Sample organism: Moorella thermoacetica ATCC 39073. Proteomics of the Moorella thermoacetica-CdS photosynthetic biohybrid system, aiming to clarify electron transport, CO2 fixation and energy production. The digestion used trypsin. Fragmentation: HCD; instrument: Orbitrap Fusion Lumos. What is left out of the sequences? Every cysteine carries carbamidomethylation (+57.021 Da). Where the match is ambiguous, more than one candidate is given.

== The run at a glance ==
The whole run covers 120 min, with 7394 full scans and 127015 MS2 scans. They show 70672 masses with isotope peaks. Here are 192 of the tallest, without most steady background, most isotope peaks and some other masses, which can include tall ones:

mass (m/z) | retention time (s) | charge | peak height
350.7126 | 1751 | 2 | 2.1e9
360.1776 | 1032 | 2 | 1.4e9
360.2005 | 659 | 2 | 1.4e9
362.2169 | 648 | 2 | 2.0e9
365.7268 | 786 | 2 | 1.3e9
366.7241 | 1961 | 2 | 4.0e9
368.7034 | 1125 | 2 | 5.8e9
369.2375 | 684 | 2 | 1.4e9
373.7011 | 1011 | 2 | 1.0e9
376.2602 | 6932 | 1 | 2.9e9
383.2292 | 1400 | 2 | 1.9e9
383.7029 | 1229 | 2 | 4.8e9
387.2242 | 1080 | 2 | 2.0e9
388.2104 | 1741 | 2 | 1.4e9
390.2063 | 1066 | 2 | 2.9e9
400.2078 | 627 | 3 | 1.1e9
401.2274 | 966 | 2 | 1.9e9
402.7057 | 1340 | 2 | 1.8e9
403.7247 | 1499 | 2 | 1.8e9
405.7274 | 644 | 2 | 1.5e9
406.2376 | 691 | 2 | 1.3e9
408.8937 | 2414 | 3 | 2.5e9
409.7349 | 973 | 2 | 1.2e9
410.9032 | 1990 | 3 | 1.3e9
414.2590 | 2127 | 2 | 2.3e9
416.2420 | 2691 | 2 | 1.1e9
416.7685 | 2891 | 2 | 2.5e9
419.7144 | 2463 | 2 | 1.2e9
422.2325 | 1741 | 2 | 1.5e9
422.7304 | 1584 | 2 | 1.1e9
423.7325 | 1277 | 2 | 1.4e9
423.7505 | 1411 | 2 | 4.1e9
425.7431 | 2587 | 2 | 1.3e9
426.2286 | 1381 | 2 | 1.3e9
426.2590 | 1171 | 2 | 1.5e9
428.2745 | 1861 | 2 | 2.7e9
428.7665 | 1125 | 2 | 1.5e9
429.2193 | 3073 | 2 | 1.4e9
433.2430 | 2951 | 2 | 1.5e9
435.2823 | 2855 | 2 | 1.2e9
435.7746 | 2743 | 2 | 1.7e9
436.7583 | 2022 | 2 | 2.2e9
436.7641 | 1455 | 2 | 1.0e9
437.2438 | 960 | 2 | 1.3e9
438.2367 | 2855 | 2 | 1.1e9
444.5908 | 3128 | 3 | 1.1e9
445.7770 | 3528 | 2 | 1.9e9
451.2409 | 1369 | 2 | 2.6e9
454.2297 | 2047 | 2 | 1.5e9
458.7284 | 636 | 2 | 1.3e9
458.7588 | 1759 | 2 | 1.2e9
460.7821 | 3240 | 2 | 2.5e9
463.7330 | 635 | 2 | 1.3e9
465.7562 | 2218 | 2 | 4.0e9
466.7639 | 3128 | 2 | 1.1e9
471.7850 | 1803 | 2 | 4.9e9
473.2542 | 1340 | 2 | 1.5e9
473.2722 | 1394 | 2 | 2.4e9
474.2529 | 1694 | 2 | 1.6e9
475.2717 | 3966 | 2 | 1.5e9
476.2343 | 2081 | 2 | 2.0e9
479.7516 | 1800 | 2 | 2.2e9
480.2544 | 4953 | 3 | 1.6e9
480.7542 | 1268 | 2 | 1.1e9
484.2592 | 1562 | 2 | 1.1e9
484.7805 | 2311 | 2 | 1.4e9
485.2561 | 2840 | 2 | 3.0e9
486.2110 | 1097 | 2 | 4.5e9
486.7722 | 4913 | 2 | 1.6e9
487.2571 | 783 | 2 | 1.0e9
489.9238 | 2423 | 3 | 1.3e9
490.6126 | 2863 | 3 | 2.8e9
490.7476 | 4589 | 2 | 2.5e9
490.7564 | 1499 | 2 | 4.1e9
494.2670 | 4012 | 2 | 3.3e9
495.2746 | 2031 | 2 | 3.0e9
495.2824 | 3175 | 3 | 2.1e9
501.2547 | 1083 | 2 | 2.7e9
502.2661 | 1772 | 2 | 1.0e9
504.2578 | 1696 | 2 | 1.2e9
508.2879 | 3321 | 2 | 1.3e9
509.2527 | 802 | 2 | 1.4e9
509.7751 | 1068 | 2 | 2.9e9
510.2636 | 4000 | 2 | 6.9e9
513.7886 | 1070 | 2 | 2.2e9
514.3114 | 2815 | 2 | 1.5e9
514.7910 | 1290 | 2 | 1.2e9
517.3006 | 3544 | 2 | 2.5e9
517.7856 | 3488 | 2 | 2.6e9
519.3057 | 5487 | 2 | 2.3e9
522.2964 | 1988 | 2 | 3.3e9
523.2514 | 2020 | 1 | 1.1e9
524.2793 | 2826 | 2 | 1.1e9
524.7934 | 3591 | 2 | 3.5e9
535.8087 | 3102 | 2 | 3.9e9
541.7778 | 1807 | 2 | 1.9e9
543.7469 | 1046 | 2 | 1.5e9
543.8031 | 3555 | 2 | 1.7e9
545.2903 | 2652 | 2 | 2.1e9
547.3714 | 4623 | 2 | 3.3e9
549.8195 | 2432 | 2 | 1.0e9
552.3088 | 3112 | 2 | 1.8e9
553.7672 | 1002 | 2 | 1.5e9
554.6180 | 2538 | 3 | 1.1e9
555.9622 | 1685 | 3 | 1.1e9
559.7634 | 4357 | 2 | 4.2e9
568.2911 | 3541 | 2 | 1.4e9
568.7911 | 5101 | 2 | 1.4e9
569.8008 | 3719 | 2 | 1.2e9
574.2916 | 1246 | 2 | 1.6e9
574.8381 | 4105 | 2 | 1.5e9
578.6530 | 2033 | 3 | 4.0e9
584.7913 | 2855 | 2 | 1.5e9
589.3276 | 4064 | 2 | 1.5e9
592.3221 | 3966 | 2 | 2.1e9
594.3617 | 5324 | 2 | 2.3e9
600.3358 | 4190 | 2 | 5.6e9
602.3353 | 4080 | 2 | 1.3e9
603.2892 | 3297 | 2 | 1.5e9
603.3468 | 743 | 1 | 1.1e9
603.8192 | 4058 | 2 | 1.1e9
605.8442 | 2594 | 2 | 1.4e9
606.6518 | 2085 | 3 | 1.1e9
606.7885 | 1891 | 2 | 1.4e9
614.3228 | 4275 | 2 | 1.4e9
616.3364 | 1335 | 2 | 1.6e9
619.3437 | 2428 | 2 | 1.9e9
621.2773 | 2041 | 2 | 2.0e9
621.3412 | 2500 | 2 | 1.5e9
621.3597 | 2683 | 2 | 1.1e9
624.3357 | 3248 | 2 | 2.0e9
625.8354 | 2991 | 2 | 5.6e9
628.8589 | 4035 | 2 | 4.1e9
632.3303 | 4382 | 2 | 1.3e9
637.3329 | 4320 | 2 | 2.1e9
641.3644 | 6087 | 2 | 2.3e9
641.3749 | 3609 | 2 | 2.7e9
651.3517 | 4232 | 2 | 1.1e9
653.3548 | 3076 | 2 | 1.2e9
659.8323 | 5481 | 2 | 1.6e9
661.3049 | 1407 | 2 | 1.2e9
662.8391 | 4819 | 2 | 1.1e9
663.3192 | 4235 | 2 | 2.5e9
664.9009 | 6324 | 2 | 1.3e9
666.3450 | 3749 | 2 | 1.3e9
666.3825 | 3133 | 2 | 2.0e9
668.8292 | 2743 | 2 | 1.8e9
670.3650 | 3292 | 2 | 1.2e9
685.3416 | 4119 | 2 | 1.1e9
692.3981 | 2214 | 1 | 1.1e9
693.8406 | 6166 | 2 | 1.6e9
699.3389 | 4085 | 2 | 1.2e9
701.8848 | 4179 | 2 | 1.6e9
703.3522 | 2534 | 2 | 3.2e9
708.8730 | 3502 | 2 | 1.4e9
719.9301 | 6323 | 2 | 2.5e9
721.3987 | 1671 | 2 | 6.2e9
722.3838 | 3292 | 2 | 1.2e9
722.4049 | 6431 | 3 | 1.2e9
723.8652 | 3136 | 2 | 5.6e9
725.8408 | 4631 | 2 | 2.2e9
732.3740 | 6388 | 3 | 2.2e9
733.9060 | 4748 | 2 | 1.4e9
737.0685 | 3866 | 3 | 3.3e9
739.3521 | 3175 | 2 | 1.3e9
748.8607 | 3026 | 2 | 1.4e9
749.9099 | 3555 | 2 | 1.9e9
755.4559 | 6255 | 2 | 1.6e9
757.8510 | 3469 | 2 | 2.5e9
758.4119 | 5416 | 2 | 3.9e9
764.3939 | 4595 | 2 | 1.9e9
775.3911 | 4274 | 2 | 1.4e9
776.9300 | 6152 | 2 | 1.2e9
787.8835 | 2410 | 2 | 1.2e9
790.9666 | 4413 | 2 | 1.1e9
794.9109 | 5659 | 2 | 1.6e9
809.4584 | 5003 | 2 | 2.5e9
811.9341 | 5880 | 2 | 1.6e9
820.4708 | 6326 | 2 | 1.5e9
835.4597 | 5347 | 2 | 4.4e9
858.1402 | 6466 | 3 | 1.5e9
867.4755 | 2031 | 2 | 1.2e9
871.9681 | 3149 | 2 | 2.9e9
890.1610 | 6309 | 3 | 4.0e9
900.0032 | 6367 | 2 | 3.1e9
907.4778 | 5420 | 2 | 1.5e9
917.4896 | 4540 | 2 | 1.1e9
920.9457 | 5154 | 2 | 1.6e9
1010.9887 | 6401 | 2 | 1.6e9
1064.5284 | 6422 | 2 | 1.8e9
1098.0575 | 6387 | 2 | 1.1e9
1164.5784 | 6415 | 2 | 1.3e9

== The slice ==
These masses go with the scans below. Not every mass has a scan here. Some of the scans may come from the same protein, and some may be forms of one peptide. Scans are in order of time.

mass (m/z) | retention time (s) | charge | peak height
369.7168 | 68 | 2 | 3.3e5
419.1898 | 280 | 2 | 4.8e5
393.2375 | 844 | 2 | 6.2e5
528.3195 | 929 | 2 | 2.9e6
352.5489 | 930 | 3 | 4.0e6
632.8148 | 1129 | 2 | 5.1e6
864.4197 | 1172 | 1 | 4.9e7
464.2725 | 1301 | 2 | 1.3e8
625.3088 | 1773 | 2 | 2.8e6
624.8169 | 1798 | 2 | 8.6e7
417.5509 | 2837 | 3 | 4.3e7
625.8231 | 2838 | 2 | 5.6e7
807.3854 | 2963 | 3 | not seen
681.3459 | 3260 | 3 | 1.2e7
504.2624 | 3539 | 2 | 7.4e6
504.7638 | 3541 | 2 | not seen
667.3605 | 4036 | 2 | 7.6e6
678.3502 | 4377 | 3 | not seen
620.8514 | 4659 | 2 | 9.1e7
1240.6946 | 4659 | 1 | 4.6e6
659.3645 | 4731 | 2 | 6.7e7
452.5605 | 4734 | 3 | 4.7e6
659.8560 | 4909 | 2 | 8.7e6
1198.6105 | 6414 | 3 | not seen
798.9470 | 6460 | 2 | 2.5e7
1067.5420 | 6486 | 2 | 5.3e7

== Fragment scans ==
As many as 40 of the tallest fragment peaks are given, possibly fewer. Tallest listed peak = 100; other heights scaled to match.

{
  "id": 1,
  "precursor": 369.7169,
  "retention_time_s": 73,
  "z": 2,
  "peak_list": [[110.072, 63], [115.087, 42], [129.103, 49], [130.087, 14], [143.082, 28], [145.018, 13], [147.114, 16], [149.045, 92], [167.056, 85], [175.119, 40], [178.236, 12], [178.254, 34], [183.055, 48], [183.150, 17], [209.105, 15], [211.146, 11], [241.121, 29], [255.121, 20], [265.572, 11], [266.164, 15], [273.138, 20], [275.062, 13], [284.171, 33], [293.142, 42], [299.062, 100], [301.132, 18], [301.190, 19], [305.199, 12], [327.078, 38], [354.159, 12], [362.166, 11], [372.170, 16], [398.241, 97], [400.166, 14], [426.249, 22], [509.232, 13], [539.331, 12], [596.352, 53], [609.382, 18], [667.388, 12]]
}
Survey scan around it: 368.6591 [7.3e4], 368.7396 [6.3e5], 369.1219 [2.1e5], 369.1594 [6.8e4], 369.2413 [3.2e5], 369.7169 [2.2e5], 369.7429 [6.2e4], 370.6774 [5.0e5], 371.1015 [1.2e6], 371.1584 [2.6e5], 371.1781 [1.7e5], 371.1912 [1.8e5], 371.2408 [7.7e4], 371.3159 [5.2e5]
Interpretation: AAGLAAHK (99%)
Source protein: 5-methyltetrahydrofolate--homocysteine S-methyltransferase (Moth_2115, Q2RGN2)
Marked peaks: 110.072 = imm(H) | 596.352 = y6 | 129.103 = y1-H2O | 115.087 = a2 | 284.171 = y2 | 143.082 = b2 | 426.249 = y4 | 147.114 = y1 | 266.164 = y2-H2O | 130.087 = y1-NH3 | 667.388 = y7 | 539.331 = y5

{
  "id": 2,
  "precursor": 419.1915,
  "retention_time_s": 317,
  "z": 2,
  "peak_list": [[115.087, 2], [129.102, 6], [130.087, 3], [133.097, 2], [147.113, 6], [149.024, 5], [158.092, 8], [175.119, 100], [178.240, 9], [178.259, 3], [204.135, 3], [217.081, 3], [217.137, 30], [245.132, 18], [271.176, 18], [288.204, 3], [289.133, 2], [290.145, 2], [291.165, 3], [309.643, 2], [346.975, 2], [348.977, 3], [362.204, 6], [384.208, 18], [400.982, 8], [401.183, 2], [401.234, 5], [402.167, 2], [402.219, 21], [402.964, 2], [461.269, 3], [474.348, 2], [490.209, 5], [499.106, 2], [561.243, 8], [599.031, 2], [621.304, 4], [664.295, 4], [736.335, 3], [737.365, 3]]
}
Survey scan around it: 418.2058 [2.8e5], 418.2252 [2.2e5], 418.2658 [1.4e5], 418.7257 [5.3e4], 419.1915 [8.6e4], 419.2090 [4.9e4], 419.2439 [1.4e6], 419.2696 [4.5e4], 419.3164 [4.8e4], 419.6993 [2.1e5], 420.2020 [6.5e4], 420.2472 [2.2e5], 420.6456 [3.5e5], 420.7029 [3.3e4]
Interpretation: TDCVASGK (90%)
Source protein: EamA domain-containing protein (Moth_2311, Q2RG41)
Marked peaks: 362.204 = y4 | 147.113 = y1 | 129.102 = y1-H2O | 621.304 = y6 | 130.087 = y1-NH3 | 204.135 = y2 | 217.081 = b2 | 736.335 = y7 | 291.165 = y3 | 461.269 = y5

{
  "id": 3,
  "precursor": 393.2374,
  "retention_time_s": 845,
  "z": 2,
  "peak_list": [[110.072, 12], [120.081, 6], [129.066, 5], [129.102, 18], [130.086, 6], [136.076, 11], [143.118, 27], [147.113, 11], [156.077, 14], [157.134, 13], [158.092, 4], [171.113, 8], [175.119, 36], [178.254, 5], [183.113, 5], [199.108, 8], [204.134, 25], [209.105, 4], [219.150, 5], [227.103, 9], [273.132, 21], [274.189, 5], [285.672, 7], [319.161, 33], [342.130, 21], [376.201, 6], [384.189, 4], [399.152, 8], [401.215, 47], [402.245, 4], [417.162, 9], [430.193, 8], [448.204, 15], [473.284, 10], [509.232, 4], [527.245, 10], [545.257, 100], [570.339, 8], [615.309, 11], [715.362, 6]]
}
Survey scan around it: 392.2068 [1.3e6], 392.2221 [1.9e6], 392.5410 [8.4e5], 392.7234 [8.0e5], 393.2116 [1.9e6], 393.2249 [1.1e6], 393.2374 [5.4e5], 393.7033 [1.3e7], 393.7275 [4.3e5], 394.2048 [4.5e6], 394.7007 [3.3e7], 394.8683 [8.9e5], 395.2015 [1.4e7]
Interpretation: QIAANLR (85%)
Source protein: RNA polymerase-associated protein RapA (rapA_2, A0AAC9HIP0, Neomoorella thermoacetica)
Marked peaks: 175.119 = y1 | 473.284 = y4 | 158.092 = y1-NH3 | 402.245 = y3
Another precursor seems to contribute: AGLPEDGK (2+), giving 129.066 = b2 | 147.113 = y1 | 204.134 = y2 | 319.161 = y3 | 448.204 = y4 | 545.257 = y5 | 715.362 = y7

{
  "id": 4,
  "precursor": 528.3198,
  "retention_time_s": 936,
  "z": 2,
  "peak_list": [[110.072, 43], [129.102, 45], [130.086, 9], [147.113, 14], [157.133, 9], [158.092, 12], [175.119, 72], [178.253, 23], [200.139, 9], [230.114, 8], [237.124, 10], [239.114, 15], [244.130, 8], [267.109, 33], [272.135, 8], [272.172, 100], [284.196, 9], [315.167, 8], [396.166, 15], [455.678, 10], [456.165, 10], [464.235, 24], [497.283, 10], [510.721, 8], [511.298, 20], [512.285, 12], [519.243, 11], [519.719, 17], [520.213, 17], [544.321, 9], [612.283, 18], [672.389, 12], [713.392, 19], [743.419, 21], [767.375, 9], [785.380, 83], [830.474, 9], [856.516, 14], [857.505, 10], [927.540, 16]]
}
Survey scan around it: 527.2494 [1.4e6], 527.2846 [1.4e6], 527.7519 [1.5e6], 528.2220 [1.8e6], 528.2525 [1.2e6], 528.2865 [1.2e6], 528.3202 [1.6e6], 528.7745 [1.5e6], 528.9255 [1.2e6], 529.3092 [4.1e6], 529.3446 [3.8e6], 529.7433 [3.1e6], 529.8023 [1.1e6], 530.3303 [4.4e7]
Interpretation: KAIAQAIANR (99%)
Source protein: 5-methyltetrahydrofolate--homocysteine S-methyltransferase (Moth_2115, Q2RGN2)
Marked peaks: 175.119 = y1 | 743.419 = y7 | 927.540 = y9 | 856.516 = y8 | 158.092 = y1-NH3 | 672.389 = y6 | 200.139 = b2 | 544.321 = y5 | 272.135 = y2-NH3

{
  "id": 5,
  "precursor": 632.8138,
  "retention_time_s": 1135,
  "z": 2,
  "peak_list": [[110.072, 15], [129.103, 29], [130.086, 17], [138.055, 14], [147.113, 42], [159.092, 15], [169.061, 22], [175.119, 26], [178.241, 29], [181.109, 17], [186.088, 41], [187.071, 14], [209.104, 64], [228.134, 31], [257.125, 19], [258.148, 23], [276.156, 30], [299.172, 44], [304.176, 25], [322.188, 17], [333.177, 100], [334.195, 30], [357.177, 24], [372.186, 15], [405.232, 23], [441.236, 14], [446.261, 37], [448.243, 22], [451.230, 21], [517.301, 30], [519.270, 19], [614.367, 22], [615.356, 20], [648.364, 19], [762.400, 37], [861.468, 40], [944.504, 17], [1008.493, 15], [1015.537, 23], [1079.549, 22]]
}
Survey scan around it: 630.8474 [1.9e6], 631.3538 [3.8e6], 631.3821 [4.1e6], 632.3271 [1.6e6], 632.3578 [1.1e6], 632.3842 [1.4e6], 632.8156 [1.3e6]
Interpretation: GQAM(+15.99)VNSITAEK (99%)
Source protein: 5-methyltetrahydrofolate--homocysteine S-methyltransferase (Moth_2115, Q2RGN2)
Marked peaks: 147.113 = y1 | 186.088 = b2 | 861.468 = y8 | 762.400 = y7 | 276.156 = y2 | 129.103 = y1-H2O | 1015.537 = y10-CH4SO | 258.148 = y2-H2O | 448.243 = y4 | 169.061 = b2-NH3 | 1079.549 = y10 | 257.125 = b3 | 130.086 = y1-NH3 | 944.504 = y9-CH4SO

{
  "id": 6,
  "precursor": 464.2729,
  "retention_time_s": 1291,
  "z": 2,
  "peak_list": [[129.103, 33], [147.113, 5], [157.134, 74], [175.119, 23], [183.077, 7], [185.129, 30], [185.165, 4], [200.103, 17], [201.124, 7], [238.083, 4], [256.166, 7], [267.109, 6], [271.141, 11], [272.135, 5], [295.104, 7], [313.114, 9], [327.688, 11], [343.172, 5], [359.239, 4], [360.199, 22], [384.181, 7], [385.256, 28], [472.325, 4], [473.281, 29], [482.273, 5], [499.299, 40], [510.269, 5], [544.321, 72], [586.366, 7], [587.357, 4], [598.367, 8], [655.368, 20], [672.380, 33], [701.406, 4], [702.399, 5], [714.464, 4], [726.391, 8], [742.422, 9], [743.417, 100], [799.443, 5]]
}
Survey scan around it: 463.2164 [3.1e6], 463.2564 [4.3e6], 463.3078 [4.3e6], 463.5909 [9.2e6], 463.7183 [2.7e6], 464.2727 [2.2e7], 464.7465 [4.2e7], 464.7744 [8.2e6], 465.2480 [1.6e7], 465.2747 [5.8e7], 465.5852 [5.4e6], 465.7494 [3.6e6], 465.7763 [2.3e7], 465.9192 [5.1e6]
Compared with scan 4, the neutral mass is about 128.09 Da lighter. Shared peaks include that scan's y1, y5, y6 and y7.
Interpretation: AIAQAIANR (99%)
Source protein: 5-methyltetrahydrofolate--homocysteine S-methyltransferase (Moth_2115, Q2RGN2)
Marked peaks: 743.417 = y7 | 157.134 = a2 | 544.321 = y5 | 672.380 = y6 | 185.129 = b2 | 473.281 = y4 | 175.119 = y1 | 360.199 = y3 | 200.103 = internal AQ | 271.141 = internal AQA | 726.391 = y7-NH3 | 256.166 = b3 | 343.172 = y3-NH3 | 272.135 = y2-NH3
Another precursor seems to contribute: EGSGVNPLR (2+), giving 385.256 = y3 | 499.299 = y4 | 598.367 = y5 | 742.422 = y7 | 799.443 = y8

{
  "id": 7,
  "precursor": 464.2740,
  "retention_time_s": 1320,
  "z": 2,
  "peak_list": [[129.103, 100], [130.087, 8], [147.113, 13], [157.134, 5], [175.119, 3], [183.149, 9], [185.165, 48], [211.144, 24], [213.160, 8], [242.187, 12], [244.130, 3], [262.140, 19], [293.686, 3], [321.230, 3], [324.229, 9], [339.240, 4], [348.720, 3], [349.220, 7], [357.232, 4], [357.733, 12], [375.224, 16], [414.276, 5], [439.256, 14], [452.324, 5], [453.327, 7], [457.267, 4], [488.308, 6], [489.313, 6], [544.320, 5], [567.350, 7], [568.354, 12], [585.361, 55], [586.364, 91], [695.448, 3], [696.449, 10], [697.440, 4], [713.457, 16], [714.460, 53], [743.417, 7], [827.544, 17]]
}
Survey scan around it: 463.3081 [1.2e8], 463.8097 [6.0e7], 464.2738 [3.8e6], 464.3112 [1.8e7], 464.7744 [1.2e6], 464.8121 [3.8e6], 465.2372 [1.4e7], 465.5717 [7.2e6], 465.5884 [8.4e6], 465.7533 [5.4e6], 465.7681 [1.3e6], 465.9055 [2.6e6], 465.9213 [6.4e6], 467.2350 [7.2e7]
The same precursor as scan 6 and at about the same time. Recurring here: scan 6's y1, y5 and y7.
Interpretation: AIAQAIANR (70%)
Source protein: 5-methyltetrahydrofolate--homocysteine S-methyltransferase (Moth_2115, Q2RGN2), if the peptide is right
Marked peaks: 568.354 = b6 | 743.417 = y7 | 544.320 = y5 | 157.134 = a2 | 175.119 = y1

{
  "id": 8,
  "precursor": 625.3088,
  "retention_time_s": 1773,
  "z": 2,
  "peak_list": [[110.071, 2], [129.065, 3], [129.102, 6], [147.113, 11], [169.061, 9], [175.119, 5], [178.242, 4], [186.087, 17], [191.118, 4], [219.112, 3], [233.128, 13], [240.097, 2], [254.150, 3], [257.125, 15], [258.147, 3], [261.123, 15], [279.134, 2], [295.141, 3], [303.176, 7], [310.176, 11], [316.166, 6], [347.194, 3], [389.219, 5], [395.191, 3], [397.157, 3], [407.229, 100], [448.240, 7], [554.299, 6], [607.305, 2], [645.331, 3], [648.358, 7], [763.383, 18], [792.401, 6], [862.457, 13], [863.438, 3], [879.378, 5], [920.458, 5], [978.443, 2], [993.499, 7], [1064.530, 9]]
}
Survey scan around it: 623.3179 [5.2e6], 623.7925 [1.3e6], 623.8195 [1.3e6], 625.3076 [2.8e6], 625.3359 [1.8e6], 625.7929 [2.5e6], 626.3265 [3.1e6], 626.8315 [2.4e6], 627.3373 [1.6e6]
Relative to scan 5, this peptide measures about 15.01 Da lighter. The peaks in common include that scan's b2, b3, y1 and y4. Moved by the same mass: scan 5's y10 to 1064.530.
Interpretation: GQAMVN(+0.98)SITAEK (99%)
Source protein: 5-methyltetrahydrofolate--homocysteine S-methyltransferase (Moth_2115, Q2RGN2)
Marked peaks: 763.383 = y7 | 186.087 = b2 | 257.125 = b3 | 862.457 = y8 | 147.113 = y1 | 1064.530 = y10 | 169.061 = b2-NH3 | 648.358 = y6 | 993.499 = y9 | 448.240 = y4 | 316.166 = y6-NH3 2+ | 129.102 = y1-H2O | 347.194 = y3 | 258.147 = y2-H2O | 240.097 = b3-NH3

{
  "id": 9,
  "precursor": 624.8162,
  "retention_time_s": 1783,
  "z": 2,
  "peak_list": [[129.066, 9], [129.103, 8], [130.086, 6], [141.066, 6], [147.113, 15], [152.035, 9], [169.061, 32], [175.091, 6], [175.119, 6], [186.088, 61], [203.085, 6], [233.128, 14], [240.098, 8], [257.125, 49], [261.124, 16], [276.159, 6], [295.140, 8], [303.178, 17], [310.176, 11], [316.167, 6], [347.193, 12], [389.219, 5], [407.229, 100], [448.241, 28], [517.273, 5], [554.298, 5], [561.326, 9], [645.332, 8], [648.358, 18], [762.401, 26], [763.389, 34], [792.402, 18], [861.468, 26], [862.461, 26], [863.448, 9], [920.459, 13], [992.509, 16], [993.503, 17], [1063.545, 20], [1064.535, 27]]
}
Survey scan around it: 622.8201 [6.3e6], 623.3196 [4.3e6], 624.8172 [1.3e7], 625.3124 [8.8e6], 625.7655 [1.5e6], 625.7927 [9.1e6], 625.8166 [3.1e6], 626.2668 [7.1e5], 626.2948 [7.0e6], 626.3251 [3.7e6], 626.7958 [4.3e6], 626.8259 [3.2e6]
Relative to scan 8, the neutral mass is about 0.99 Da lighter. Shared peaks include that scan's b2, b3, y1, y3, y4 and y6. Shifted by that mass: that scan's y7 to 762.401, y8 to 861.468, y9 to 992.509, y10 to 1063.545.
Interpretation: GQAMVNSITAEK (99%)
Source protein: 5-methyltetrahydrofolate--homocysteine S-methyltransferase (Moth_2115, Q2RGN2)
Marked peaks: 186.088 = b2 | 257.125 = b3 | 169.061 = b2-NH3 | 448.241 = y4 | 861.468 = y8 | 762.401 = y7 | 1063.545 = y10 | 648.358 = y6 | 992.509 = y9 | 147.113 = y1 | 347.193 = y3 | 561.326 = y5 | 129.103 = y1-H2O | 240.098 = b3-NH3 | 175.091 = internal AM-CO | 130.086 = y1-NH3 | 316.167 = y6-NH3 2+ | 203.085 = internal AM | 276.159 = y2

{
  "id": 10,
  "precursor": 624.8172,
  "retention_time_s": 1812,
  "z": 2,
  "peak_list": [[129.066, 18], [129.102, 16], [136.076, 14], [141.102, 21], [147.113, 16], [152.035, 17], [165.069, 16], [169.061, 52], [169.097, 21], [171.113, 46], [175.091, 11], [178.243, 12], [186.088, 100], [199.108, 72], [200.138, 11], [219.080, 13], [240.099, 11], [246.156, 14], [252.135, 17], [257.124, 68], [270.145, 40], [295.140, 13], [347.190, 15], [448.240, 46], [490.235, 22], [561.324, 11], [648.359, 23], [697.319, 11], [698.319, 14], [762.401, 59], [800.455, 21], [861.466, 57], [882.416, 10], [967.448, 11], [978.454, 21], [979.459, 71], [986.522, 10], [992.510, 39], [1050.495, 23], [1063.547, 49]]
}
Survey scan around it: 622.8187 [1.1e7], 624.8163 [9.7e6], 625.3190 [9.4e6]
Same precursor as scan 9 and at about the same time. The peaks in common include scan 9's y3, y4, y5, y6, y7, y8, y9 and y10.
Interpretation: GQAMVNSITAEK (99%)
Source protein: 5-methyltetrahydrofolate--homocysteine S-methyltransferase (Moth_2115, Q2RGN2)
Marked peaks: 186.088 = b2 | 257.124 = b3 | 762.401 = y7 | 861.466 = y8 | 169.061 = b2-NH3 | 1063.547 = y10 | 448.240 = y4 | 992.510 = y9 | 648.359 = y6 | 147.113 = y1 | 129.102 = y1-H2O | 347.190 = y3 | 561.324 = y5 | 240.099 = b3-NH3

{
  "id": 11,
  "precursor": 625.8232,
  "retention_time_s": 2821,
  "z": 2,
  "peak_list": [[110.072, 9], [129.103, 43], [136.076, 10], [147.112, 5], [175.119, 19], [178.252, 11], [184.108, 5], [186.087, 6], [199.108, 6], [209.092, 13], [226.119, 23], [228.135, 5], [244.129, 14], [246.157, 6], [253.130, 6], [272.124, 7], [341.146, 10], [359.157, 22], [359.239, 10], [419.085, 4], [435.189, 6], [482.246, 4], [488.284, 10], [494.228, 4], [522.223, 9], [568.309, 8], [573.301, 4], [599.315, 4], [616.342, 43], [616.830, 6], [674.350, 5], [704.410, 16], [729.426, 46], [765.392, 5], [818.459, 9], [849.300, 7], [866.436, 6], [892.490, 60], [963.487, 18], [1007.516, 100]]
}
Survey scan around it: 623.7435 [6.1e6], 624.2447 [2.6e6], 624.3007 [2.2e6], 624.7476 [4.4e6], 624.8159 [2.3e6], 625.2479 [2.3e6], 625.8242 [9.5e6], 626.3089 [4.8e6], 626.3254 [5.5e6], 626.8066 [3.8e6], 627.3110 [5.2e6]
Interpretation: DKDYIQELAR (99%)
Source protein: 5-methyltetrahydrofolate--homocysteine S-methyltransferase (Moth_2115, Q2RGN2)
Marked peaks: 1007.516 = y8 | 892.490 = y7 | 729.426 = y6 | 616.342 = y5 | 226.119 = b2-H2O | 359.157 = b3 | 175.119 = y1 | 244.129 = b2 | 488.284 = y4 | 359.239 = y3 | 341.146 = b3-H2O | 136.076 = imm(Y) | 522.223 = b4 | 568.309 = y9 2+ | 246.157 = y2 | 494.228 = a4 | 599.315 = y5-NH3

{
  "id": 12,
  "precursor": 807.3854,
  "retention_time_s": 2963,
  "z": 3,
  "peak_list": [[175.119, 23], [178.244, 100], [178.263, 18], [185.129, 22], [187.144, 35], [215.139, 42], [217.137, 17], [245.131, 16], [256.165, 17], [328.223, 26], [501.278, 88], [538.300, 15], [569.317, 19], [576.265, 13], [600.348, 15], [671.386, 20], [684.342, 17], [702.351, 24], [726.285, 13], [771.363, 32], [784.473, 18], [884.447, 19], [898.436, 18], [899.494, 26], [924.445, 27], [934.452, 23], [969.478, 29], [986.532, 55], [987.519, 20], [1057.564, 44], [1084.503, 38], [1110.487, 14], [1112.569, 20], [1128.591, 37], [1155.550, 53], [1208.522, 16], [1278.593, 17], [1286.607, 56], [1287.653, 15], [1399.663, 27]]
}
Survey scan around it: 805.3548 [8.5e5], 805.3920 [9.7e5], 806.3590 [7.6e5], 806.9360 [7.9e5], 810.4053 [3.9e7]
Interpretation: KQAEAGADIIDVNCGTSIGEENK selected as M+1 (90%)
Source protein: 5-methyltetrahydrofolate--homocysteine S-methyltransferase (Moth_2115, Q2RGN2)
Marked peaks: 771.363 = b8 | 934.452 = y9 | 1112.569 = b11 | 884.447 = b9 | 1208.522 = y11 | 576.265 = y5

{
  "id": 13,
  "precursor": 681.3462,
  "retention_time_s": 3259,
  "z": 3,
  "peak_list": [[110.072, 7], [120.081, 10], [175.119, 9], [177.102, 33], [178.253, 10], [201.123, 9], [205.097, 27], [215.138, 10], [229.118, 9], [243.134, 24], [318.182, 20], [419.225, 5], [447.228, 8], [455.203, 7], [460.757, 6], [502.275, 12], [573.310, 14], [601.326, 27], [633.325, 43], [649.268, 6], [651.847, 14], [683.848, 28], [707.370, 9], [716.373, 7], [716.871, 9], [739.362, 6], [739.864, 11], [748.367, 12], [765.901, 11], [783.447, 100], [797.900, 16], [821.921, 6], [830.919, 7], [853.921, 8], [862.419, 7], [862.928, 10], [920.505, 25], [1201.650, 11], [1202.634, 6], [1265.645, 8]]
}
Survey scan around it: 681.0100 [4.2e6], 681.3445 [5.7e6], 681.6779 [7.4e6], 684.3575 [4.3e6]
Interpretation: none found

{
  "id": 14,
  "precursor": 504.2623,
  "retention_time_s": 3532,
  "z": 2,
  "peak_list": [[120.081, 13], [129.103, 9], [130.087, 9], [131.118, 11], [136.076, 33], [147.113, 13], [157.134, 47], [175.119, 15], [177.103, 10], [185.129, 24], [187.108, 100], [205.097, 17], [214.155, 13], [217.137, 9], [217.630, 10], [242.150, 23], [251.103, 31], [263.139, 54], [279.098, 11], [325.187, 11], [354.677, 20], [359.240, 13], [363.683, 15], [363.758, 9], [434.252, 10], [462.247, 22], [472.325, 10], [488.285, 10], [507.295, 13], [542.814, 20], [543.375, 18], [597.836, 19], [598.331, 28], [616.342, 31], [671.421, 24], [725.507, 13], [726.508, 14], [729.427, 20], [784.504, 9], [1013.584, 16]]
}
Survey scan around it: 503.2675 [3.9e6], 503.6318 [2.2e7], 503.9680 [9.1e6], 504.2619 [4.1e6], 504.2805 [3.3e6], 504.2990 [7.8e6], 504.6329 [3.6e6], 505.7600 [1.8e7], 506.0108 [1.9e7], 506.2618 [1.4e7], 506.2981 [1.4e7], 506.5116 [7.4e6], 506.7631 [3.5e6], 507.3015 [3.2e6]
Against scan 11, this peptide measures about 243.12 Da lighter. Recurring here: that scan's y1, y3, y4, y5 and y6. Moved by the same mass: that scan's b4 to 279.098 (b2 here).
Interpretation: DYIQELAR (99%)
Source protein: 5-methyltetrahydrofolate--homocysteine S-methyltransferase (Moth_2115, Q2RGN2)
Marked peaks: 136.076 = imm(Y) | 251.103 = a2 | 616.342 = y5 | 598.331 = y5-H2O | 729.427 = y6 | 175.119 = y1 | 359.240 = y3 | 279.098 = b2 | 488.285 = y4

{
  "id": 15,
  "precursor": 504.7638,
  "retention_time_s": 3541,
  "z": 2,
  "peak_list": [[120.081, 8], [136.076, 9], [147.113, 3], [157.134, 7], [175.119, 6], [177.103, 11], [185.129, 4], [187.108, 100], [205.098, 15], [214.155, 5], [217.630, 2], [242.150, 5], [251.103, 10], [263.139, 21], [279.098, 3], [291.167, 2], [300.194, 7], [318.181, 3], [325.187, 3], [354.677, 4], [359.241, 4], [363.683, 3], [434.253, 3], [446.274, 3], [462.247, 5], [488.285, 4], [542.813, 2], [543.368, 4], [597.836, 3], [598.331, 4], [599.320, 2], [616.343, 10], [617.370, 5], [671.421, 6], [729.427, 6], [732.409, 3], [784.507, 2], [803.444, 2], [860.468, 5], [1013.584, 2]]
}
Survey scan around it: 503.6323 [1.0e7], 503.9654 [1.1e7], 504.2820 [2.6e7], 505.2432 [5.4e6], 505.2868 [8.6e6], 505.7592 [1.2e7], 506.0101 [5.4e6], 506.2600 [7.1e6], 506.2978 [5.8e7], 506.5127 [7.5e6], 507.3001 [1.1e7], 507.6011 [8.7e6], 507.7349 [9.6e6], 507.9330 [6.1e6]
Interpretation: DYIQELAR selected as M+1 (99%)
Source protein: 5-methyltetrahydrofolate--homocysteine S-methyltransferase (Moth_2115, Q2RGN2)
Marked peaks: 616.343 = y5 | 251.103 = a2 | 136.076 = imm(Y) | 729.427 = y6 | 175.119 = y1 | 598.331 = y5-H2O | 488.285 = y4 | 359.241 = y3 | 279.098 = b2 | 599.320 = y5-NH3

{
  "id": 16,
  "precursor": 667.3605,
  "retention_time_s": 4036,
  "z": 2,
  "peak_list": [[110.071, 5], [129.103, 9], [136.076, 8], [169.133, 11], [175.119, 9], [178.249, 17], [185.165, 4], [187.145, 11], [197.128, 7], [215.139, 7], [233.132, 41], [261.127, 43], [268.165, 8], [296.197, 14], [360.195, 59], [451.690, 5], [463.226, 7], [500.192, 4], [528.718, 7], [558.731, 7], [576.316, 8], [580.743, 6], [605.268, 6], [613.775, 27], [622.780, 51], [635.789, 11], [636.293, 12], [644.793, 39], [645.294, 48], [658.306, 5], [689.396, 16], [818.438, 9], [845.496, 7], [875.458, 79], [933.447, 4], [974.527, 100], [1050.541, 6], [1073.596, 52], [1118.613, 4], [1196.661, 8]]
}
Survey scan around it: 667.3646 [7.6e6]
Interpretation: M(+15.99)LVVGELINSSR (99%)
Source protein: 5-methyltetrahydrofolate--homocysteine S-methyltransferase (Moth_2115, Q2RGN2)
Marked peaks: 974.527 = y9 | 875.458 = y8 | 360.195 = b3 | 1073.596 = y10 | 261.127 = b2 | 233.132 = a2 | 689.396 = y6 | 296.197 = b3-CH4SO | 175.119 = y1 | 818.438 = y7 | 576.316 = y5 | 197.128 = b2-CH4SO | 463.226 = y4

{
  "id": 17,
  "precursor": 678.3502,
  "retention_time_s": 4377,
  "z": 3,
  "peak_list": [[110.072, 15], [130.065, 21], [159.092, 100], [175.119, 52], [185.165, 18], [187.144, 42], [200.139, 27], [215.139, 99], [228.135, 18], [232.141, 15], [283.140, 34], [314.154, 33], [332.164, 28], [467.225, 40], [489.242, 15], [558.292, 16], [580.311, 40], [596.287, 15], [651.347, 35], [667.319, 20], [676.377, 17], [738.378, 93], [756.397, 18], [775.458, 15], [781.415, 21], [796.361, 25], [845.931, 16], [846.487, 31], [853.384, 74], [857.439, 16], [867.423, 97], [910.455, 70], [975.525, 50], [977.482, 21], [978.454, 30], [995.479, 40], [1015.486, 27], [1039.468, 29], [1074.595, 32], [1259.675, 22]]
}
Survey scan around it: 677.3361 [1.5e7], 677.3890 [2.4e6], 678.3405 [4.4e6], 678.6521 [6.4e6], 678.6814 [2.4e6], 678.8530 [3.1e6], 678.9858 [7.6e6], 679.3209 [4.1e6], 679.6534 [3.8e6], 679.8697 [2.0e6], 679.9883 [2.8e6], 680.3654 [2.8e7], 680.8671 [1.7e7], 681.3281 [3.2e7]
Interpretation: no reliable match

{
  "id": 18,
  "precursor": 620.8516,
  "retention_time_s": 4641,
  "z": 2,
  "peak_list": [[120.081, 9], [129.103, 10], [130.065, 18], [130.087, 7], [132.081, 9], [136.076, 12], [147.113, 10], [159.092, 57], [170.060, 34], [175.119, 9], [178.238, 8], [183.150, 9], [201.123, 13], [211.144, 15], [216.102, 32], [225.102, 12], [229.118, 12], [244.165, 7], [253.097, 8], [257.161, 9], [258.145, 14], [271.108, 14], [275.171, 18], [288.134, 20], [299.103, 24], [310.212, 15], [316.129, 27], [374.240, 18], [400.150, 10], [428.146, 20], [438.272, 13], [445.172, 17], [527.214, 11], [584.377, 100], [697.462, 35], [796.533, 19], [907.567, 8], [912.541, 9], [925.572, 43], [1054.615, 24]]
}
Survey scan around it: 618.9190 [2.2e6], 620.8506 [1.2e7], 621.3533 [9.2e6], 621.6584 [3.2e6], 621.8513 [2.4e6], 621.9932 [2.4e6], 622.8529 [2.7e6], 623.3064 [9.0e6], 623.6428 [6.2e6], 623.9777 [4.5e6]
Interpretation: WEEVLPLVQK (99%)
Source protein: 5-methyltetrahydrofolate--homocysteine S-methyltransferase (Moth_2115, Q2RGN2)
Marked peaks: 584.377 = y5 | 159.092 = imm(W) | 925.572 = y8 | 697.462 = y6 | 316.129 = b2 | 1054.615 = y9 | 288.134 = a2 | 796.533 = y7 | 374.240 = y3 | 275.171 = y2 | 445.172 = b3 | 310.212 = internal VLP | 211.144 = internal LP | 258.145 = y2-NH3 | 438.272 = internal PLVQ | 201.123 = internal EV-CO | 229.118 = internal EV | 147.113 = y1 | 129.103 = y1-H2O | 257.161 = y2-H2O | 183.150 = internal LP-CO | 907.567 = y8-H2O | 130.087 = y1-NH3

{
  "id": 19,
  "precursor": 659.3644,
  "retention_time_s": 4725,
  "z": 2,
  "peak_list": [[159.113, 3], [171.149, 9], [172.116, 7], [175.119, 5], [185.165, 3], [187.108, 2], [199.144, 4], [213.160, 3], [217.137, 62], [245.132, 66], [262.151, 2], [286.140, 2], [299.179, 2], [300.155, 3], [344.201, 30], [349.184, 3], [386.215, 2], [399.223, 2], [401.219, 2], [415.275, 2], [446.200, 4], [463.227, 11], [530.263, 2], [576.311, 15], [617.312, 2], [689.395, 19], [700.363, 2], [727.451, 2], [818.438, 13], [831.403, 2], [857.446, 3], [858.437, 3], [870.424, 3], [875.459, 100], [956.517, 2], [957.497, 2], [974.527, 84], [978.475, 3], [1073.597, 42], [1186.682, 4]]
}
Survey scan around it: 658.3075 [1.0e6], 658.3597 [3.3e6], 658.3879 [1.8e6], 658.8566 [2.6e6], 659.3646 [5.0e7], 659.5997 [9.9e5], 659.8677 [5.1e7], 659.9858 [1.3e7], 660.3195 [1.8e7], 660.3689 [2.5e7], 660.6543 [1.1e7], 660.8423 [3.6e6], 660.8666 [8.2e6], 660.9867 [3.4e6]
Compared with scan 16, the neutral mass is about 15.99 Da lighter. The peaks in common include scan 16's y1, y4, y5, y6, y7, y8, y9 and y10. Shifted by that mass: scan 16's b2 to 245.132, b3 to 344.201.
Interpretation: MLVVGELINSSR (99%)
Source protein: 5-methyltetrahydrofolate--homocysteine S-methyltransferase (Moth_2115, Q2RGN2)
Marked peaks: 875.459 = y8 | 974.527 = y9 | 245.132 = b2 | 217.137 = a2 | 1073.597 = y10 | 344.201 = b3 | 689.395 = y6 | 576.311 = y5 | 818.438 = y7 | 463.227 = y4 | 171.149 = internal VV-CO | 175.119 = y1 | 1186.682 = y11 | 199.144 = internal VV | 446.200 = y4-NH3 | 185.165 = internal LV-CO | 213.160 = internal LV | 857.446 = y8-H2O | 858.437 = y8-NH3 | 349.184 = y3 | 300.155 = internal GEL | 286.140 = internal VGE | 399.223 = internal VGEL | 957.497 = y9-NH3 | 262.151 = y2 | 956.517 = y9-H2O

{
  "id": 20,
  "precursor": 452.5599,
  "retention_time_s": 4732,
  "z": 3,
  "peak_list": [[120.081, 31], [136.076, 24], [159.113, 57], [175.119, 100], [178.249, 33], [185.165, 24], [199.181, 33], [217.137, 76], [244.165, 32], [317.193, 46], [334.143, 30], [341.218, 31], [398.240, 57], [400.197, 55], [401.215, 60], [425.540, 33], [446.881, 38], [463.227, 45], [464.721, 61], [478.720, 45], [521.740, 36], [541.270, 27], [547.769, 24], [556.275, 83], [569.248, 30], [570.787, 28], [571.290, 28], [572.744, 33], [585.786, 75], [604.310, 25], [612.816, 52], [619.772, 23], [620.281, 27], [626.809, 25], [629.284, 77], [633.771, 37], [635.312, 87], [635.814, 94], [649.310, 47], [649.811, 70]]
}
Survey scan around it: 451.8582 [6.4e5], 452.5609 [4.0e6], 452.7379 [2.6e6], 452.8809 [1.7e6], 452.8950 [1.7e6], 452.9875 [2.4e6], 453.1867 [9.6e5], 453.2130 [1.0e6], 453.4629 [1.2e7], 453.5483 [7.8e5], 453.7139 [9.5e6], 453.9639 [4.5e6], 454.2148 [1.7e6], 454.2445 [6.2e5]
Interpretation: MLVVGELINSSR and a calcium ion in place of two protons (+37.947 Da), position not fixed by the fragments (40%)
Source protein: 5-methyltetrahydrofolate--homocysteine S-methyltransferase (Moth_2115, Q2RGN2), if the peptide is right
Marked peaks: 175.119 = y1 | 556.275 = y10 2+ | 217.137 = a2 | 612.816 = y11 2+ | 463.227 = y4 | 446.881 = precursor-NH3 3+ | 341.218 = internal LIN | 604.310 = y11-NH3 2+ | 547.769 = y10-NH3 2+

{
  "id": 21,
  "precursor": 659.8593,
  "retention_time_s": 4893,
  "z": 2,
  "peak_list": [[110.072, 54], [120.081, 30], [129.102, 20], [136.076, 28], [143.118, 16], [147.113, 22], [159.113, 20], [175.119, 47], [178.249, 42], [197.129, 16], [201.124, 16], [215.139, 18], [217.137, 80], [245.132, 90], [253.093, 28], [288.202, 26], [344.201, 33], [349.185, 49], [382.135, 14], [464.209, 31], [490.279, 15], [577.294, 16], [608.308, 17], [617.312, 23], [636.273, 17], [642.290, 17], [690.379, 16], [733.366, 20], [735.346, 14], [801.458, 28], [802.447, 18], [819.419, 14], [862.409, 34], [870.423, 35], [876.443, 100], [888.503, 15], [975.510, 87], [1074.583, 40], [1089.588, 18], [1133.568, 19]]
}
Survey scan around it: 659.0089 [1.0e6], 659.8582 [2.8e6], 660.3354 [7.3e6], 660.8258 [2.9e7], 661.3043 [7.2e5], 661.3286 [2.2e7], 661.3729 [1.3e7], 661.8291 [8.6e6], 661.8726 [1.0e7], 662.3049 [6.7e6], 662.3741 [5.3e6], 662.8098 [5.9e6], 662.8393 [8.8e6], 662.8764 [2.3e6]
Compared with scan 19, the neutral mass is about 0.99 Da heavier. Shared peaks include scan 19's b2, b3, y1 and y3. Shifted by that mass: that scan's y4 to 464.209, y5 to 577.294, y6 to 690.379, y7 to 819.419, y8 to 876.443.
Interpretation: MLVVGELIN(+0.98)SSR (99%)
Source protein: 5-methyltetrahydrofolate--homocysteine S-methyltransferase (Moth_2115, Q2RGN2)
Marked peaks: 876.443 = y8 | 245.132 = b2 | 975.510 = y9 | 217.137 = a2 | 349.185 = y3 | 175.119 = y1 | 1074.583 = y10 | 344.201 = b3 | 464.209 = y4 | 577.294 = y5 | 690.379 = y6 | 819.419 = y7

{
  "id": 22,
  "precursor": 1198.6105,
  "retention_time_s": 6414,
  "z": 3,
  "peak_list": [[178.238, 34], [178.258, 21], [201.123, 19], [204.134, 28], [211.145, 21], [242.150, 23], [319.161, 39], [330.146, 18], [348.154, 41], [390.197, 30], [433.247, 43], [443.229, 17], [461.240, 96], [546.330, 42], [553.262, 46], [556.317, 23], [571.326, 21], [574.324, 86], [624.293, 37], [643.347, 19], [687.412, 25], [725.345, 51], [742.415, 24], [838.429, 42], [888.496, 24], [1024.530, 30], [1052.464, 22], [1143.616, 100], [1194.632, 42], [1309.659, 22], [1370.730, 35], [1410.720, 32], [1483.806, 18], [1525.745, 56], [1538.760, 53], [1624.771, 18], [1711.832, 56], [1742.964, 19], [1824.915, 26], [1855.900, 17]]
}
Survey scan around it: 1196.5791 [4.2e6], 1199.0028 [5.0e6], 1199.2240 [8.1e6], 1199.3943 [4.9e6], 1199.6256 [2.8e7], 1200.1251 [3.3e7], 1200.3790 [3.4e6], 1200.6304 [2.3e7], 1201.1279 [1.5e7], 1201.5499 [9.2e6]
Interpretation: no confident match

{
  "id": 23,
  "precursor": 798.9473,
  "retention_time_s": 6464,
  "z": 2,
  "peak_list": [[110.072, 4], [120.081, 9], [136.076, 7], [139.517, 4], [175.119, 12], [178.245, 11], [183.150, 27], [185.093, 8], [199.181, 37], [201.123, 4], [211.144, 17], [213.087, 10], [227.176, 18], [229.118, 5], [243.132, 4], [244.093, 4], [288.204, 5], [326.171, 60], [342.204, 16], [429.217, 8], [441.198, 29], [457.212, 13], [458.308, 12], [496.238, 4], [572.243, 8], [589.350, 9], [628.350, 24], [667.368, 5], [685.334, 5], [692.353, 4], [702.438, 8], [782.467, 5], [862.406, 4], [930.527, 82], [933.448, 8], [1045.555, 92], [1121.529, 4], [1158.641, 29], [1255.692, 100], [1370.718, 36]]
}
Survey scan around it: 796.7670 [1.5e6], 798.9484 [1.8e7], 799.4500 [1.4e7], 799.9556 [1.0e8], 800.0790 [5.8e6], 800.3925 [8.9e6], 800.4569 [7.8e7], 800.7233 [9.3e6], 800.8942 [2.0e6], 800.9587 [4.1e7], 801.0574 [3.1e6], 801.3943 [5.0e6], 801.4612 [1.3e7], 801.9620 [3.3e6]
Interpretation: ILDPLDMPLMGLLR (99%)
Source protein: 5-methyltetrahydrofolate--homocysteine S-methyltransferase (Moth_2115, Q2RGN2)
Marked peaks: 1255.692 = y11 | 1045.555 = y9 | 930.527 = y8 | 326.171 = internal LDP | 199.181 = a2 | 1370.718 = y12 | 1158.641 = y10 | 441.198 = internal DPLD | 183.150 = internal PL-CO | 628.350 = y11 2+ | 227.176 = b2 | 211.144 = internal PL | 342.204 = b3 | 457.212 = internal PLDM | 458.308 = y4 | 175.119 = y1 | 213.087 = internal DP | 589.350 = y5 | 185.093 = internal DP-CO | 702.438 = y6 | 229.118 = internal LD | 782.467 = y7-NH3 | 667.368 = b6 | 288.204 = y2 | 201.123 = internal LD-CO

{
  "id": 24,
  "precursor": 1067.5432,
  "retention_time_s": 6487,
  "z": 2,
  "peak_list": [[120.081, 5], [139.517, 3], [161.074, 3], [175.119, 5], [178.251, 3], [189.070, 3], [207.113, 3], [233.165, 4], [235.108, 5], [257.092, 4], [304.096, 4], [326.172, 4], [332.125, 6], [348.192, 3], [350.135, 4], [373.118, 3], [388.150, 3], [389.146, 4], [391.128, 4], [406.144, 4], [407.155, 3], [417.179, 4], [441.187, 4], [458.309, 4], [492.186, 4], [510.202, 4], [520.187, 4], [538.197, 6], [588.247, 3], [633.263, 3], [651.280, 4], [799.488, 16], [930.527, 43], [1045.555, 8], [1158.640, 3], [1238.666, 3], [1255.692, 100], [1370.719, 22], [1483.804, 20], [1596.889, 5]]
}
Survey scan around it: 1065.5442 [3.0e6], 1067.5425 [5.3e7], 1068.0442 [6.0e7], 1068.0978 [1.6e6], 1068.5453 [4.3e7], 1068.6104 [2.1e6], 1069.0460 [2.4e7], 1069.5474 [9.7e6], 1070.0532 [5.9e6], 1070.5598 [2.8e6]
Compared with scan 23, the neutral mass is about 537.19 Da heavier. The peaks in common include that scan's y1, y4, y8, y9, y10, y11 and y12.
Interpretation: GMDSFILDPLDMPLMGLLR (99%)
Source protein: 5-methyltetrahydrofolate--homocysteine S-methyltransferase (Moth_2115, Q2RGN2)
Marked peaks: 1255.692 = y11 | 930.527 = y8 | 1370.719 = y12 | 1483.804 = y13 | 799.488 = y7 | 1045.555 = y9 | 538.197 = b5 | 332.125 = internal DSF-H2O | 175.119 = y1 | 1596.889 = y14 | 235.108 = internal SF | 120.081 = imm(F) | 458.309 = y4 | 326.172 = internal LDP | 520.187 = b5-H2O | 350.135 = internal DSF | 510.202 = a5 | 651.280 = b6 | 304.096 = b3 | 391.128 = b4 | 373.118 = b4-H2O | 207.113 = internal SF-CO | 348.192 = internal SFI | 161.074 = a2 | 189.070 = b2 | 1158.640 = y10 | 1238.666 = y11-NH3

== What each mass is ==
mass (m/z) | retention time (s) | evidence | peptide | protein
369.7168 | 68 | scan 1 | AAGLAAHK | 5-methyltetrahydrofolate--homocysteine S-methyltransferase (Q2RGN2)
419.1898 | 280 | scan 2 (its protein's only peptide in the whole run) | TDCVASGK | EamA domain-containing protein (Q2RG41) (rests on one peptide)
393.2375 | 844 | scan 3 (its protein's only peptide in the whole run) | QIAANLR | RNA polymerase-associated protein RapA (A0AAC9HIP0) (rests on one peptide)
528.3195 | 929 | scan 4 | KAIAQAIANR | 5-methyltetrahydrofolate--homocysteine S-methyltransferase (Q2RGN2)
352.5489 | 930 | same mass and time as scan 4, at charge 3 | KAIAQAIANR | 5-methyltetrahydrofolate--homocysteine S-methyltransferase (Q2RGN2)
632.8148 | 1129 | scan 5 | GQAM(+15.99)VNSITAEK | 5-methyltetrahydrofolate--homocysteine S-methyltransferase (Q2RGN2)
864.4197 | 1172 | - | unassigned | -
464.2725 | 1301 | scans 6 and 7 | AIAQAIANR | 5-methyltetrahydrofolate--homocysteine S-methyltransferase (Q2RGN2)
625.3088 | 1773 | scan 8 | GQAMVN(+0.98)SITAEK | 5-methyltetrahydrofolate--homocysteine S-methyltransferase (Q2RGN2)
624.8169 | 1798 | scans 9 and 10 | GQAMVNSITAEK | 5-methyltetrahydrofolate--homocysteine S-methyltransferase (Q2RGN2)
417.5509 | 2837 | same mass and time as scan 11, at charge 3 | DKDYIQELAR | 5-methyltetrahydrofolate--homocysteine S-methyltransferase (Q2RGN2)
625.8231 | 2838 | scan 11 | DKDYIQELAR | 5-methyltetrahydrofolate--homocysteine S-methyltransferase (Q2RGN2)
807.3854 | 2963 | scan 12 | KQAEAGADIIDVNCGTSIGEENK selected as M+1 | 5-methyltetrahydrofolate--homocysteine S-methyltransferase (Q2RGN2)
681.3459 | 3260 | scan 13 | unassigned | -
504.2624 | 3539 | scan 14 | DYIQELAR | 5-methyltetrahydrofolate--homocysteine S-methyltransferase (Q2RGN2)
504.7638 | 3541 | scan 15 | DYIQELAR selected as M+1 | 5-methyltetrahydrofolate--homocysteine S-methyltransferase (Q2RGN2)
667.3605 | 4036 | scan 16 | M(+15.99)LVVGELINSSR | 5-methyltetrahydrofolate--homocysteine S-methyltransferase (Q2RGN2)
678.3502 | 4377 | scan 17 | unassigned | -
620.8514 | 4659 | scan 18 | WEEVLPLVQK | 5-methyltetrahydrofolate--homocysteine S-methyltransferase (Q2RGN2)
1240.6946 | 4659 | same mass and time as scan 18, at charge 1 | WEEVLPLVQK | 5-methyltetrahydrofolate--homocysteine S-methyltransferase (Q2RGN2)
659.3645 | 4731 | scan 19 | MLVVGELINSSR | 5-methyltetrahydrofolate--homocysteine S-methyltransferase (Q2RGN2)
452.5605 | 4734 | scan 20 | MLVVGELINSSR and a calcium ion in place of two protons (+37.947 Da), position not fixed by the fragments (only a guess) | 5-methyltetrahydrofolate--homocysteine S-methyltransferase (Q2RGN2), if the peptide is right
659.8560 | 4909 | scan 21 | MLVVGELIN(+0.98)SSR | 5-methyltetrahydrofolate--homocysteine S-methyltransferase (Q2RGN2)
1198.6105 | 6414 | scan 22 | unassigned | -
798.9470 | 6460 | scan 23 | ILDPLDMPLMGLLR | 5-methyltetrahydrofolate--homocysteine S-methyltransferase (Q2RGN2)
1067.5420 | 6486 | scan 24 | GMDSFILDPLDMPLMGLLR | 5-methyltetrahydrofolate--homocysteine S-methyltransferase (Q2RGN2)

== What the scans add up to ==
- Scans 1, 4, 5, 6, 8, 9, 10, 11, 12, 14, 15, 16, 18, 19, 21, 23 and 24: 11 peptides of 5-methyltetrahydrofolate--homocysteine S-methyltransferase (Moth_2115, Q2RGN2). These scans cover residues 1-55, 83-102, 105-114 and 221-239 of its 265 residues. Scans 7 and 20 may belong here too.